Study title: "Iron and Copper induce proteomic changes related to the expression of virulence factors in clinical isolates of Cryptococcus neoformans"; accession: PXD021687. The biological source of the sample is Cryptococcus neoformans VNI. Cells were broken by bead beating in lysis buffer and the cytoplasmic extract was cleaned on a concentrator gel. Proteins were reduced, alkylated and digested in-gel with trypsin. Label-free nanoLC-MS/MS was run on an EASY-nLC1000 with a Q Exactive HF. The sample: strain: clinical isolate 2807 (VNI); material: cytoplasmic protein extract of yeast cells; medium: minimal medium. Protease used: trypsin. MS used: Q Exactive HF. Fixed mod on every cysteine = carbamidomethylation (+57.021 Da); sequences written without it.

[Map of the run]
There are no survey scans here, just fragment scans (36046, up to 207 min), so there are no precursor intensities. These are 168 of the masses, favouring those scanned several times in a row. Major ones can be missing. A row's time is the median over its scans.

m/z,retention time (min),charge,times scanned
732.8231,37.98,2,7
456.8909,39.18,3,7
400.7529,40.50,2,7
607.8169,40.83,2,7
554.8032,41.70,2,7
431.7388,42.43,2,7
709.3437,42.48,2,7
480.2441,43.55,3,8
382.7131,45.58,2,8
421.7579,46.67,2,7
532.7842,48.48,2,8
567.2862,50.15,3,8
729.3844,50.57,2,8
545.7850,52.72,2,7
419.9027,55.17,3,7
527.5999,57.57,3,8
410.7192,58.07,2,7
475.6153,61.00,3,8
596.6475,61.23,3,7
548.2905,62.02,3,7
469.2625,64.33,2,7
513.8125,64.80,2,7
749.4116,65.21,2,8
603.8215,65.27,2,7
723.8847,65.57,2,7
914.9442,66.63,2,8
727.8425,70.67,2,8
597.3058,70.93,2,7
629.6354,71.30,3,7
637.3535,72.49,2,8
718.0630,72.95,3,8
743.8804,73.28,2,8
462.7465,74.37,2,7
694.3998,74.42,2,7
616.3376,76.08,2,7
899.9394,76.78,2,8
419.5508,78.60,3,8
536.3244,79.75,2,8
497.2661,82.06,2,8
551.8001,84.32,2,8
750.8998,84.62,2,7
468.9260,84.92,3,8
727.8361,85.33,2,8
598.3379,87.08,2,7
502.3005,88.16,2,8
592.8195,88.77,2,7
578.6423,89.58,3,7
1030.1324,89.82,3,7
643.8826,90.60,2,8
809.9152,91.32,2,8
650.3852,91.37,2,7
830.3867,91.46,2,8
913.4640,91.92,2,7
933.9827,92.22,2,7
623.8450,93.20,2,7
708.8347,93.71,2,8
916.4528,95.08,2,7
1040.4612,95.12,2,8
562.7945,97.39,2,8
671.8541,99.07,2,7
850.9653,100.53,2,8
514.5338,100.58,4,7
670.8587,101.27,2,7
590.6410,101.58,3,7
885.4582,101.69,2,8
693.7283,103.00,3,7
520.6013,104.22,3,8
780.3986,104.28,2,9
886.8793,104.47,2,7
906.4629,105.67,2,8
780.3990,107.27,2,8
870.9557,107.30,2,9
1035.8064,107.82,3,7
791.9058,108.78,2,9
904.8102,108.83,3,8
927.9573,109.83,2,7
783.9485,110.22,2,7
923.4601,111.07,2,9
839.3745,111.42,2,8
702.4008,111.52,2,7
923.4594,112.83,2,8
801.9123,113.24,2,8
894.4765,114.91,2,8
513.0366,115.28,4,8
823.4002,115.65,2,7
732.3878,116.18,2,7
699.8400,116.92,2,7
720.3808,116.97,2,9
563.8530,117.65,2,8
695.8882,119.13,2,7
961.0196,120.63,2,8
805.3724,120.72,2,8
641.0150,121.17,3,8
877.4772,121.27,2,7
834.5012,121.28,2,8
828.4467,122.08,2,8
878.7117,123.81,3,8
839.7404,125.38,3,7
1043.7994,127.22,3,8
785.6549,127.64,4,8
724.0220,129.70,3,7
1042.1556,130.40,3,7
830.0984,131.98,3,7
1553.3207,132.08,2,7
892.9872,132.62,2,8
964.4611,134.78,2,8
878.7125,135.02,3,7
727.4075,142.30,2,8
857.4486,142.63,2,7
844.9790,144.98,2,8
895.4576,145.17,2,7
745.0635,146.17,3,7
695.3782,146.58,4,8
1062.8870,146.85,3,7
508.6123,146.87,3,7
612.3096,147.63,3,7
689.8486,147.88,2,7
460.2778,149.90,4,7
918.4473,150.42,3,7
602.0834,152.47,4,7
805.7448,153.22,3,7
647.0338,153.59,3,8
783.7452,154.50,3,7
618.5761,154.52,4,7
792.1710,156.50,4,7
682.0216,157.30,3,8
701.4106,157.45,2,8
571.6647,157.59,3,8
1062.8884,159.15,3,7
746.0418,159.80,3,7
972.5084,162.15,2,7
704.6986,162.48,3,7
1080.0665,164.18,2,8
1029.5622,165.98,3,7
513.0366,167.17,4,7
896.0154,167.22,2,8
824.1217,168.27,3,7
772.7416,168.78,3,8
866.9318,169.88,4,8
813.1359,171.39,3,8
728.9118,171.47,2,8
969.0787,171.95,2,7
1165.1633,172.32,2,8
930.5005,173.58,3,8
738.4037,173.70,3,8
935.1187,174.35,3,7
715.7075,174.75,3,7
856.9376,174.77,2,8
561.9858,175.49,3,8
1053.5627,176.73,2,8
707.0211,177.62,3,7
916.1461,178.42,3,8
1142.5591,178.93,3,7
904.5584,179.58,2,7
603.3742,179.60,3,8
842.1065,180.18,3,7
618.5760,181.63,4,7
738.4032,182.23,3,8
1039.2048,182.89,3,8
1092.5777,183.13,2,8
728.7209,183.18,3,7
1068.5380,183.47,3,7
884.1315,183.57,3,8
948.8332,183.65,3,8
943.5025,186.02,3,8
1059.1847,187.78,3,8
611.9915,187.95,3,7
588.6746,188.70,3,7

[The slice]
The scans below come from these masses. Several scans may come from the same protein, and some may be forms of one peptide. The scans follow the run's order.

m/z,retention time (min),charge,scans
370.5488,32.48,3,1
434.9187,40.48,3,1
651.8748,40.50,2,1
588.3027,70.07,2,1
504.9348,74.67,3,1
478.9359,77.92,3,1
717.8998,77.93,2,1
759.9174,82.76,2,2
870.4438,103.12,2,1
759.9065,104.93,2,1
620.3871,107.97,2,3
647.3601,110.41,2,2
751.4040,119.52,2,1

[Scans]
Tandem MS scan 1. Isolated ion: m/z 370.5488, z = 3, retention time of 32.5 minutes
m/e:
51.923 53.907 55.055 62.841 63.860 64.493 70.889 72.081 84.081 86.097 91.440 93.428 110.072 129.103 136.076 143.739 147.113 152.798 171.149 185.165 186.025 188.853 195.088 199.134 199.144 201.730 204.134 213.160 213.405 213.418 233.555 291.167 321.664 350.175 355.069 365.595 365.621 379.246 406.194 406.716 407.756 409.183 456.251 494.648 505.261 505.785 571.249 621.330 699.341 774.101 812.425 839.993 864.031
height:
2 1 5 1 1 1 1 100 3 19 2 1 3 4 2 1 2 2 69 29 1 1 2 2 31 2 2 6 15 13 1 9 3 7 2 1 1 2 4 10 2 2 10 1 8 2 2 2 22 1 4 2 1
Interpretation: unidentified

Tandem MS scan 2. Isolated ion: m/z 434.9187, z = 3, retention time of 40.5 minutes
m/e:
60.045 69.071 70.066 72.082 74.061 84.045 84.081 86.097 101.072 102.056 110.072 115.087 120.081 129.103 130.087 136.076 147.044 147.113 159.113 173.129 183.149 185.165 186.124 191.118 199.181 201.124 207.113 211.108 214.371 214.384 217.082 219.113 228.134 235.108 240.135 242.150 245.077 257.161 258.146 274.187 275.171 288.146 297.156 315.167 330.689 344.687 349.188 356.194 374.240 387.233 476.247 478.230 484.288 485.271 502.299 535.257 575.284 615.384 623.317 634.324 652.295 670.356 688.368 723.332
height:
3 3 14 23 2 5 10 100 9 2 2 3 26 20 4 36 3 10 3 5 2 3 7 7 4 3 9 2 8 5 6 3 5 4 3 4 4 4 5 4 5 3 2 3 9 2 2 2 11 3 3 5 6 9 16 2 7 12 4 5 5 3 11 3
Interpretation: YGKEPLIQVQK
Est. probability: 0.99
Identified fragments: 70.066 [Imm-P], 72.082 [Imm-V], 74.061 [y1(2+)], 84.045 [Imm-E-18], 84.081 [Imm-K-17], 86.097 [Imm-L/I], 101.072 [Imm-Q], 102.056 [Imm-E], 129.103 [y1-18], 130.087 [y1-17], 136.076 [Imm-Y], 147.113 [y1], 186.124 [int GK], 228.134 [int QV], 242.150 [int IQ], 257.161 [y2-18], 258.146 [y2-17], 275.171 [y2], 288.146 [b5(2+)], 297.156 [int GKE-18], 315.167 [int GKE], 344.687 [b6(2+)], 349.188 [b3], 356.194 [int QVQ], 374.240 [y3], 478.230 [b4], 484.288 [y4-18], 485.271 [y4-17], 502.299 [y4], 575.284 [b5], 615.384 [y5], 670.356 [b6-18], 688.368 [b6]

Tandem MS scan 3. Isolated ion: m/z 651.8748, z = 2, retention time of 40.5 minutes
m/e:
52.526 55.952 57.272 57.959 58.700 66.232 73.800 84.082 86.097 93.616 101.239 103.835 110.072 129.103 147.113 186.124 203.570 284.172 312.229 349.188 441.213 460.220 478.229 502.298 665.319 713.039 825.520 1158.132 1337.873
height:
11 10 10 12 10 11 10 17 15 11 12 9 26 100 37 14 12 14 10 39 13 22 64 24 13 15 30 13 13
Same neutral mass as scan 2, at another charge and at about the same time. Shared peaks include that scan's b3, b4, y1 and y4.
Interpretation: YGKEPLIQVQK
Est. probability: 0.90
Identified fragments: 84.082 [Imm-K-17], 86.097 [Imm-L/I], 129.103 [y1-18], 147.113 [y1], 349.188 [b3], 460.220 [b4-18], 478.229 [b4], 502.298 [y4], 825.520 [y7]

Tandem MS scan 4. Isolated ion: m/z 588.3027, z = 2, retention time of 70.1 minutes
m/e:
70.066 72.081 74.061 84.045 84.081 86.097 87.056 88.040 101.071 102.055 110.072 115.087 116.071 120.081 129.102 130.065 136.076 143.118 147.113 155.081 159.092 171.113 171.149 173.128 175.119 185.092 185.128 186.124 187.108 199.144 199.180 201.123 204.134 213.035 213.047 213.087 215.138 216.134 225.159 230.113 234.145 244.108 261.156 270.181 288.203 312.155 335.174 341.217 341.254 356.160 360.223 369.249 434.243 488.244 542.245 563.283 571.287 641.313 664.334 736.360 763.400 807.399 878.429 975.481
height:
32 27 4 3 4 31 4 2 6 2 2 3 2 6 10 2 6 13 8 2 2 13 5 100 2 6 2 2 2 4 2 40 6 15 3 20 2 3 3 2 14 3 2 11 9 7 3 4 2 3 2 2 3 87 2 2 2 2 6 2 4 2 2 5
Interpretation: TVPDVTEVMGK
Est. probability: 0.99
Identified fragments: 70.066 [Imm-P], 72.081 [Imm-V], 74.061 [a1], 84.045 [Imm-E-18], 84.081 [Imm-K-17], 88.040 [Imm-D], 102.055 [Imm-E], 129.102 [y1-18], 147.113 [y1], 173.128 [a2], 185.092 [int PD-28], 186.124 [y2-18], 187.108 [y2-17], 201.123 [b2], 204.134 [y2], 213.087 [int PD], 270.181 [a3], 312.155 [int VPD], 335.174 [y3], 434.243 [y4], 488.244 [y9(2+)], 542.245 [int PDVTE], 563.283 [y5], 641.313 [int PDVTEV], 664.334 [y6], 763.400 [y7], 878.429 [y8], 975.481 [y9]

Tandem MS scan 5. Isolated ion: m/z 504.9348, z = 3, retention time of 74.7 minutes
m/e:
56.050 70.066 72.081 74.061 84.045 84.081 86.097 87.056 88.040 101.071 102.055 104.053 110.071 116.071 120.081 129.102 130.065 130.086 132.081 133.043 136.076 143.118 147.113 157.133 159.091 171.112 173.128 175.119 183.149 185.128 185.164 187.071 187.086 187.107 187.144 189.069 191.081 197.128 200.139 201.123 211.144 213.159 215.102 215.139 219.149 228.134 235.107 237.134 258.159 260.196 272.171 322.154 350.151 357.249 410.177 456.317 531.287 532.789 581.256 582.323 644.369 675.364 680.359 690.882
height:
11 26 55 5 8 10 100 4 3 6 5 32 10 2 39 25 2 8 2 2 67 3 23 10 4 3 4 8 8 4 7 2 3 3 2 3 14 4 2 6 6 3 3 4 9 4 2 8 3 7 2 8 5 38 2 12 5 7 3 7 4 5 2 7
Interpretation: YWVHDENIVPLK
Est. probability: 0.99
Identified fragments: 70.066 [Imm-P], 72.081 [Imm-V], 74.061 [y1(2+)], 84.045 [Imm-E-18], 84.081 [Imm-K-17], 86.097 [Imm-L/I], 87.056 [Imm-N], 88.040 [Imm-D], 102.055 [Imm-E], 110.071 [Imm-H], 129.102 [y1-18], 130.086 [y1-17], 136.076 [Imm-Y], 147.113 [y1], 159.091 [Imm-W], 183.149 [int PL-28], 185.164 [int IV-28], 197.128 [int VP], 200.139 [int NI-28], 211.144 [int PL], 213.159 [int IV], 228.134 [int NI], 237.134 [int VH], 260.196 [y2], 322.154 [a2], 350.151 [b2], 357.249 [y3], 456.317 [y4], 532.789 [y9(2+)], 582.323 [y10(2+)], 675.364 [y11(2+)]

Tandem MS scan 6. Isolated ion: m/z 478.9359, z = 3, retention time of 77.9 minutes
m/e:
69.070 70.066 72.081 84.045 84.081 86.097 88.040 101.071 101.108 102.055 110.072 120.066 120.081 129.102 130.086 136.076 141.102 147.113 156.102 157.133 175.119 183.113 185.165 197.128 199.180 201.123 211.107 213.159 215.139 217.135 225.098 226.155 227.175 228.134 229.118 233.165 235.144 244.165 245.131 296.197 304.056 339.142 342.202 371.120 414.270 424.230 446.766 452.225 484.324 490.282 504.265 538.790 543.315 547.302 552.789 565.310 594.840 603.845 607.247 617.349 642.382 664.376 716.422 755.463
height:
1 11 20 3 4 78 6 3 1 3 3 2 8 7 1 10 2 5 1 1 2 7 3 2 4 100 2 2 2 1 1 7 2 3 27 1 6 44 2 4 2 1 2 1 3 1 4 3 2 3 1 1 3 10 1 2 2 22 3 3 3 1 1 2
Interpretation: DLINSHLVEAVPK
Est. probability: 0.99
Identified fragments: 70.066 [Imm-P], 72.081 [Imm-V], 84.045 [Imm-E-18], 84.081 [Imm-K-17], 86.097 [Imm-L/I], 88.040 [a1], 101.108 [Imm-K], 102.055 [Imm-E], 110.072 [Imm-H], 129.102 [y1-18], 130.086 [y1-17], 147.113 [y1], 185.165 [int LV-28], 197.128 [int VP], 199.180 [int LI-28], 201.123 [a2], 211.107 [b2-18], 213.159 [int LV], 225.098 [int SH], 226.155 [y2-18], 227.175 [int LI], 228.134 [int IN], 229.118 [b2], 244.165 [y2], 339.142 [int NSH], 342.202 [b3], 414.270 [y4], 446.766 [y8(2+)], 452.225 [int INSH], 490.282 [y9(2+)], 538.790 [y10-17(2+)], 543.315 [y5], 547.302 [y10(2+)], 594.840 [y11-18(2+)], 603.845 [y11(2+)], 642.382 [y6], 755.463 [y7]

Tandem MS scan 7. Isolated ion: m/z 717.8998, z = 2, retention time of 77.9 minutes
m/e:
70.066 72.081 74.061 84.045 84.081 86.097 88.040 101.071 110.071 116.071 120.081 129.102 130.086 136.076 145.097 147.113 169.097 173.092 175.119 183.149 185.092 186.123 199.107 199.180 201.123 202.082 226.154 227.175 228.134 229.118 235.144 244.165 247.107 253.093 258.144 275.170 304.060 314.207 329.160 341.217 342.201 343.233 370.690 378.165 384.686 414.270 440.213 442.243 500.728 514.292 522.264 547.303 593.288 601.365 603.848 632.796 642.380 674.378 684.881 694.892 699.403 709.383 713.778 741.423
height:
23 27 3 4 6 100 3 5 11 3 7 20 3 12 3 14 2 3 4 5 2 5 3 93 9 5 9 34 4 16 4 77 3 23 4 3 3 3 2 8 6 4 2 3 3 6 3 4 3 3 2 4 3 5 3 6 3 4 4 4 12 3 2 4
Same neutral mass as scan 6, at another charge and at about the same time. Shared peaks include scan 6's b2, b3, y1, y2, y4, y6, y10(2+) and y11(2+).
Interpretation: DLINSHLVEAVPK
Est. probability: 0.99
Identified fragments: 70.066 [Imm-P], 72.081 [Imm-V], 84.045 [Imm-E-18], 84.081 [Imm-K-17], 86.097 [Imm-L/I], 88.040 [a1], 110.071 [Imm-H], 129.102 [y1-18], 130.086 [y1-17], 147.113 [y1], 199.180 [int LI-28], 201.123 [a2], 202.082 [int NS], 226.154 [y2-18], 227.175 [int LI], 228.134 [int IN], 229.118 [b2], 244.165 [y2], 314.207 [a3], 341.217 [int LIN], 342.201 [b3], 343.233 [y3], 414.270 [y4], 547.303 [y10(2+)], 603.848 [y11(2+)], 642.380 [y6], 709.383 [precursor-17(2+)]

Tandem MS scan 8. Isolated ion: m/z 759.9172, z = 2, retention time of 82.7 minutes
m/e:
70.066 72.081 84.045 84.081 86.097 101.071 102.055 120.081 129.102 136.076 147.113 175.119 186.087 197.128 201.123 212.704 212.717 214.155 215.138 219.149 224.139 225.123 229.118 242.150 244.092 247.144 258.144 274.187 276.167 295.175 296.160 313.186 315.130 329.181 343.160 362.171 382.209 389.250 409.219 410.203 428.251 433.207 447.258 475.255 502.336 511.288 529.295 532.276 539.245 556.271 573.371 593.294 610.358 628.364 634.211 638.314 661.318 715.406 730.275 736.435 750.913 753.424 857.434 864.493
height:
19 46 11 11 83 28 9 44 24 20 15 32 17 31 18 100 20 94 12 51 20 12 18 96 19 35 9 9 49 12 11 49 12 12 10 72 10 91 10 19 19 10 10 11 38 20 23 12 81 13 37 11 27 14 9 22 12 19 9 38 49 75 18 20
Interpretation: QLANEVQYAIITR
Est. probability: 0.99
Identified fragments: 72.081 [Imm-V], 84.045 [Imm-E-18], 86.097 [Imm-L/I], 101.071 [a1], 102.055 [Imm-E], 136.076 [Imm-Y], 175.119 [y1], 186.087 [int AN], 197.128 [int IT-18], 201.123 [int EV-28], 214.155 [a2], 215.138 [int IT], 224.139 [b2-18], 225.123 [b2-17], 229.118 [int EV], 242.150 [b2], 244.092 [int NE], 276.167 [y2], 295.175 [b3-18], 296.160 [b3-17], 313.186 [b3], 315.130 [int ANE], 343.160 [int NEV], 389.250 [y3], 409.219 [b4-18], 410.203 [b4-17], 502.336 [y4], 539.245 [b5-17], 556.271 [b5], 573.371 [y5], 638.314 [b6-17], 736.435 [y6], 750.913 [precursor-18(2+)], 864.493 [y7]

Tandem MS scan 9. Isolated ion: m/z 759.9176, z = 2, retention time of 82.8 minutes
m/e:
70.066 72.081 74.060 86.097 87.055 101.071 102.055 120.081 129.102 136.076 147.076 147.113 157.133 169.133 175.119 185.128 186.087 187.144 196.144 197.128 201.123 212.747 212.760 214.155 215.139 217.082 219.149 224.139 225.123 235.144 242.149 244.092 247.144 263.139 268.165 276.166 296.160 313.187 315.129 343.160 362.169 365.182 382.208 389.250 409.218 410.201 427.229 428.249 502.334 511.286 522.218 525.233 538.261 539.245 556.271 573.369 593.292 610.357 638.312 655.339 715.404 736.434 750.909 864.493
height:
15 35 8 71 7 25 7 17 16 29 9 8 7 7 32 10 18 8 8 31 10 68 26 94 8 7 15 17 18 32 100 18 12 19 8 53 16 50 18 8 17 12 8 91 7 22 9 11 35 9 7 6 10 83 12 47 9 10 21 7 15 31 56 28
Same precursor as scan 8 and at about the same time. The peaks in common include that scan's b5, y1, y2, y3, y4, y5, y6 and y7.
Interpretation: QLANEVQYAIITR
Est. probability: 0.99
Identified fragments: 72.081 [Imm-V], 74.060 [Imm-T], 86.097 [Imm-L/I], 87.055 [Imm-N], 101.071 [a1], 102.055 [Imm-E], 136.076 [Imm-Y], 157.133 [int LA-28], 175.119 [y1], 185.128 [int LA], 186.087 [int AN], 187.144 [int IT-28], 197.128 [int IT-18], 214.155 [a2], 215.139 [int IT], 224.139 [b2-18], 225.123 [b2-17], 242.149 [b2], 244.092 [int NE], 276.166 [y2], 296.160 [b3-17], 313.187 [b3], 315.129 [int ANE], 343.160 [int NEV], 389.250 [y3], 409.218 [b4-18], 410.201 [b4-17], 427.229 [b4], 502.334 [y4], 538.261 [b5-18], 539.245 [b5-17], 556.271 [b5], 573.369 [y5], 638.312 [b6-17], 655.339 [b6], 736.434 [y6], 750.909 [precursor-18(2+)], 864.493 [y7]

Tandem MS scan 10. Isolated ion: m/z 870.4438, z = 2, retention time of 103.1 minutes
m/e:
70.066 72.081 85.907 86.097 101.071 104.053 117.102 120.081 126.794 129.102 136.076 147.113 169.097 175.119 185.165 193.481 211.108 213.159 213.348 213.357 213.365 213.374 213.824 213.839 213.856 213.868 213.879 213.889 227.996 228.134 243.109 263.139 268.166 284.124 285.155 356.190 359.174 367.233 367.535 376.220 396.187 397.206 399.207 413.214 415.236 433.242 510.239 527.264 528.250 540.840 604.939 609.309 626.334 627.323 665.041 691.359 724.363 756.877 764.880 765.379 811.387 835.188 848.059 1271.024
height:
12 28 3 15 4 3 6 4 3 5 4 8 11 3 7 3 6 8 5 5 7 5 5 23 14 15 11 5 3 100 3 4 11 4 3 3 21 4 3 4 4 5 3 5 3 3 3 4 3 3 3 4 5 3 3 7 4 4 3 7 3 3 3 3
Interpretation: VQMPAVFGVSGFSGAGTK
Est. probability: 0.99
Identified fragments: 70.066 [Imm-P], 72.081 [Imm-V], 101.071 [Imm-Q], 104.053 [Imm-M], 120.081 [Imm-F], 129.102 [y1-18], 147.113 [y1], 169.097 [int PA], 211.108 [b2-17], 228.134 [b2], 268.166 [int PAV], 359.174 [b3], 376.220 [y4], 399.207 [int MPAV], 415.236 [int PAVF], 433.242 [y5], 510.239 [b5-17], 527.264 [b5], 609.309 [b6-17], 626.334 [b6], 691.359 [y15(2+)], 724.363 [y8], 756.877 [y16(2+)], 811.387 [y9]

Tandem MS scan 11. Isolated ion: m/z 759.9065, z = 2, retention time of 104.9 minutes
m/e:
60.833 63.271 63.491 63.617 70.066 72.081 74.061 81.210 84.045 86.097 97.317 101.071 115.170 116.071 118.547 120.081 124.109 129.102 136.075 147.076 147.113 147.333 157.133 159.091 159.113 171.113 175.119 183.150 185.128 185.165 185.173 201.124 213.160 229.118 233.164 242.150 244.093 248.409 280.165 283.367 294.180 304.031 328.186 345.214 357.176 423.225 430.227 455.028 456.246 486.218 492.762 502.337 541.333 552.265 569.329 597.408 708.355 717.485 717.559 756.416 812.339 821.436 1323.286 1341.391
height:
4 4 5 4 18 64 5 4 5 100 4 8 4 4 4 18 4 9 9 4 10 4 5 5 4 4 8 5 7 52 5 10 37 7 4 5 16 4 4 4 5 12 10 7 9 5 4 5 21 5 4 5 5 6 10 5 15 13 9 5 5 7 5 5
Interpretation: VLDQIELGVEEFK
Est. probability: 0.99
Identified fragments: 72.081 [Imm-V], 84.045 [Imm-E-18], 86.097 [Imm-L/I], 101.071 [Imm-Q], 120.081 [Imm-F], 129.102 [y1-18], 147.113 [y1], 171.113 [int LG], 185.165 [a2], 201.124 [int LD-28], 213.160 [b2], 229.118 [int LD], 242.150 [int QI], 244.093 [int DQ], 294.180 [y2], 328.186 [b3], 357.176 [int LDQ], 423.225 [y3], 456.246 [b4], 486.218 [int DQIE], 541.333 [a5], 552.265 [y4], 569.329 [b5], 708.355 [y6], 821.436 [y7]

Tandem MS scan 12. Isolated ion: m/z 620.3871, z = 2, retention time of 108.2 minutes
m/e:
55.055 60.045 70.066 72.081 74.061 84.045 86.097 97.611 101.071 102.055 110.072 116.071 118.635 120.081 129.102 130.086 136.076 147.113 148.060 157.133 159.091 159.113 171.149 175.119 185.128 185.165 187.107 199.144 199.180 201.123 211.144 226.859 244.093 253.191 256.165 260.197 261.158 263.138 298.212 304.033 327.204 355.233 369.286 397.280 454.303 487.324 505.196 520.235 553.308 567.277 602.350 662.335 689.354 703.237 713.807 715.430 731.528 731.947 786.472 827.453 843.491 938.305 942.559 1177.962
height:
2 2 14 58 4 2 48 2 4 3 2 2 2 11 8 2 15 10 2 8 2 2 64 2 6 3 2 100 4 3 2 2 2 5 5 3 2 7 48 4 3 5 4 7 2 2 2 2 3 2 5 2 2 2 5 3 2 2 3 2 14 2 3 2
Interpretation: VVVVGALDNLLK
Est. probability: 0.99
Identified fragments: 72.081 [Imm-V], 86.097 [Imm-L/I], 129.102 [y1-18], 130.086 [y1-17], 147.113 [y1], 157.133 [int AL-28], 171.149 [a2], 185.128 [int AL], 199.144 [b2], 256.165 [int VVG], 260.197 [y2], 298.212 [b3], 327.204 [int VVGA], 355.233 [int VVVG], 369.286 [a4], 397.280 [b4], 454.303 [b5], 487.324 [y4], 602.350 [y5], 715.430 [y6], 786.472 [y7], 843.491 [y8], 942.559 [y9]

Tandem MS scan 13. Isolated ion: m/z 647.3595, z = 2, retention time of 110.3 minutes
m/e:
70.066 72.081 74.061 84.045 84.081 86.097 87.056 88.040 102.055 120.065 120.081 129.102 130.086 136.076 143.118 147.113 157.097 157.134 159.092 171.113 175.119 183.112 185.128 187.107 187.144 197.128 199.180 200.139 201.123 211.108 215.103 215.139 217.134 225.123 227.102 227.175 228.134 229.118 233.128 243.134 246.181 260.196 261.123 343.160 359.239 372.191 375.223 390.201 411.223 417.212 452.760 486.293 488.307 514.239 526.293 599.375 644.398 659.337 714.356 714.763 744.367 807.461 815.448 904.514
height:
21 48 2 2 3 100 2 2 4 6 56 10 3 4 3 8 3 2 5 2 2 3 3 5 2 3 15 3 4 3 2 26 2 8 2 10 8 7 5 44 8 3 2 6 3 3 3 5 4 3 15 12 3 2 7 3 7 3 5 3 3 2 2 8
Interpretation: ELFPYGVLEVK
Est. probability: 0.99
Identified fragments: 70.066 [Imm-P], 72.081 [Imm-V], 84.045 [Imm-E-18], 84.081 [Imm-K-17], 86.097 [Imm-L/I], 102.055 [a1], 120.081 [Imm-F], 129.102 [y1-18], 130.086 [y1-17], 136.076 [Imm-Y], 147.113 [y1], 157.097 [int GV], 201.123 [int EV-28], 211.108 [int EV-18], 215.139 [a2], 225.123 [b2-18], 229.118 [int EV], 233.128 [int PY-28], 243.134 [b2], 246.181 [y2], 261.123 [int PY], 372.191 [b3-18], 375.223 [y3], 390.201 [b3], 417.212 [int PYGV], 452.760 [y8(2+)], 488.307 [y4], 526.293 [y9(2+)], 644.398 [y6], 659.337 [int PYGVLE], 807.461 [y7], 904.514 [y8]

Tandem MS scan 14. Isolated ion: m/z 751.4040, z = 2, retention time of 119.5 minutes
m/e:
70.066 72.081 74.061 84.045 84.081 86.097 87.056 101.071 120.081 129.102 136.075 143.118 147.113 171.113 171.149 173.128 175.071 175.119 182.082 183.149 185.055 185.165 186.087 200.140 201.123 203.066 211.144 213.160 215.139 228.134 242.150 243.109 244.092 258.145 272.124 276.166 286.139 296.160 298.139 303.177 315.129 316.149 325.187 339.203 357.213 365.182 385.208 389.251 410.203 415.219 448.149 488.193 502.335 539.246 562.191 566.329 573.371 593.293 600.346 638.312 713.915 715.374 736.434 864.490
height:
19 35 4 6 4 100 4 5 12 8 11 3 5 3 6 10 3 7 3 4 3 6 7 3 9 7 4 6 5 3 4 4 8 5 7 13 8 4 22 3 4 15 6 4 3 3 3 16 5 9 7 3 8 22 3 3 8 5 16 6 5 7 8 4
Relative to scan 8, this peptide measures about 17.03 Da lighter. The peaks in common include scan 8's y1, y2, y3, y4, y5, y6 and y7. Shifted by that mass: that scan's b3 to 296.160, b5 to 539.246.
Interpretation: (-17.03)-QLANEVQYAIITR
Est. probability: 0.99
Identified fragments: 72.081 [Imm-V], 74.061 [Imm-T], 84.045 [a1], 86.097 [Imm-L/I], 87.056 [Imm-N], 101.071 [Imm-Q], 136.075 [Imm-Y], 175.119 [y1], 186.087 [int AN], 200.140 [int VQ-28], 215.139 [int IT], 228.134 [int VQ], 244.092 [int NE], 276.166 [y2], 296.160 [b3], 315.129 [int ANE], 389.251 [y3], 410.203 [b4], 502.335 [y4], 539.246 [b5], 573.371 [y5], 638.312 [b6], 736.434 [y6], 864.490 [y7]

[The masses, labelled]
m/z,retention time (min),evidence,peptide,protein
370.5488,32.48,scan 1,unknown,-
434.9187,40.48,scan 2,YGKEPLIQVQK,N-acetyl-gamma-glutamyl-phosphate reductase (J9VRN8)
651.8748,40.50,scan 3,YGKEPLIQVQK,N-acetyl-gamma-glutamyl-phosphate reductase (J9VRN8)
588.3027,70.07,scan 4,TVPDVTEVMGK,N-acetyl-gamma-glutamyl-phosphate reductase (J9VRN8)
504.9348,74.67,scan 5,YWVHDENIVPLK,Vacuolar transporter chaperone complex subunit 4 (J9VQL2)
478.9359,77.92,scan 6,DLINSHLVEAVPK,Vacuolar transporter chaperone complex subunit 4 (J9VQL2)
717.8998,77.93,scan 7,DLINSHLVEAVPK,Vacuolar transporter chaperone complex subunit 4 (J9VQL2)
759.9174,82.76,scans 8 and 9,QLANEVQYAIITR,Vacuolar transporter chaperone complex subunit 4 (J9VQL2)
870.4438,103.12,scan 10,VQMPAVFGVSGFSGAGTK,N-acetyl-gamma-glutamyl-phosphate reductase (J9VRN8)
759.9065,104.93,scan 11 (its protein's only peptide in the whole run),VLDQIELGVEEFK,Ribosome production factor 2 homolog (J9VNG8) (rests on one peptide)
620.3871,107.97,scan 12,VVVVGALDNLLK,N-acetyl-gamma-glutamyl-phosphate reductase (J9VRN8)
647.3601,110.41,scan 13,ELFPYGVLEVK,Vacuolar transporter chaperone complex subunit 4 (J9VQL2)
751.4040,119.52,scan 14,(-17.03)-QLANEVQYAIITR,Vacuolar transporter chaperone complex subunit 4 (J9VQL2)

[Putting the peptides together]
- Scans 2, 3, 4, 10 and 12: 4 peptides of N-acetyl-gamma-glutamyl-phosphate reductase (CNAG_05753, J9VRN8). These scans cover residues 737-754, 848-869 and 886-897 of its 924 residues.
- Scans 5, 6, 7, 8, 9, 13 and 14: 4 peptides of Vacuolar transporter chaperone complex subunit 4 (CNAG_01263, J9VQL2). These scans cover residues 259-270, 395-407, 476-486 and 501-513 of its 864 residues.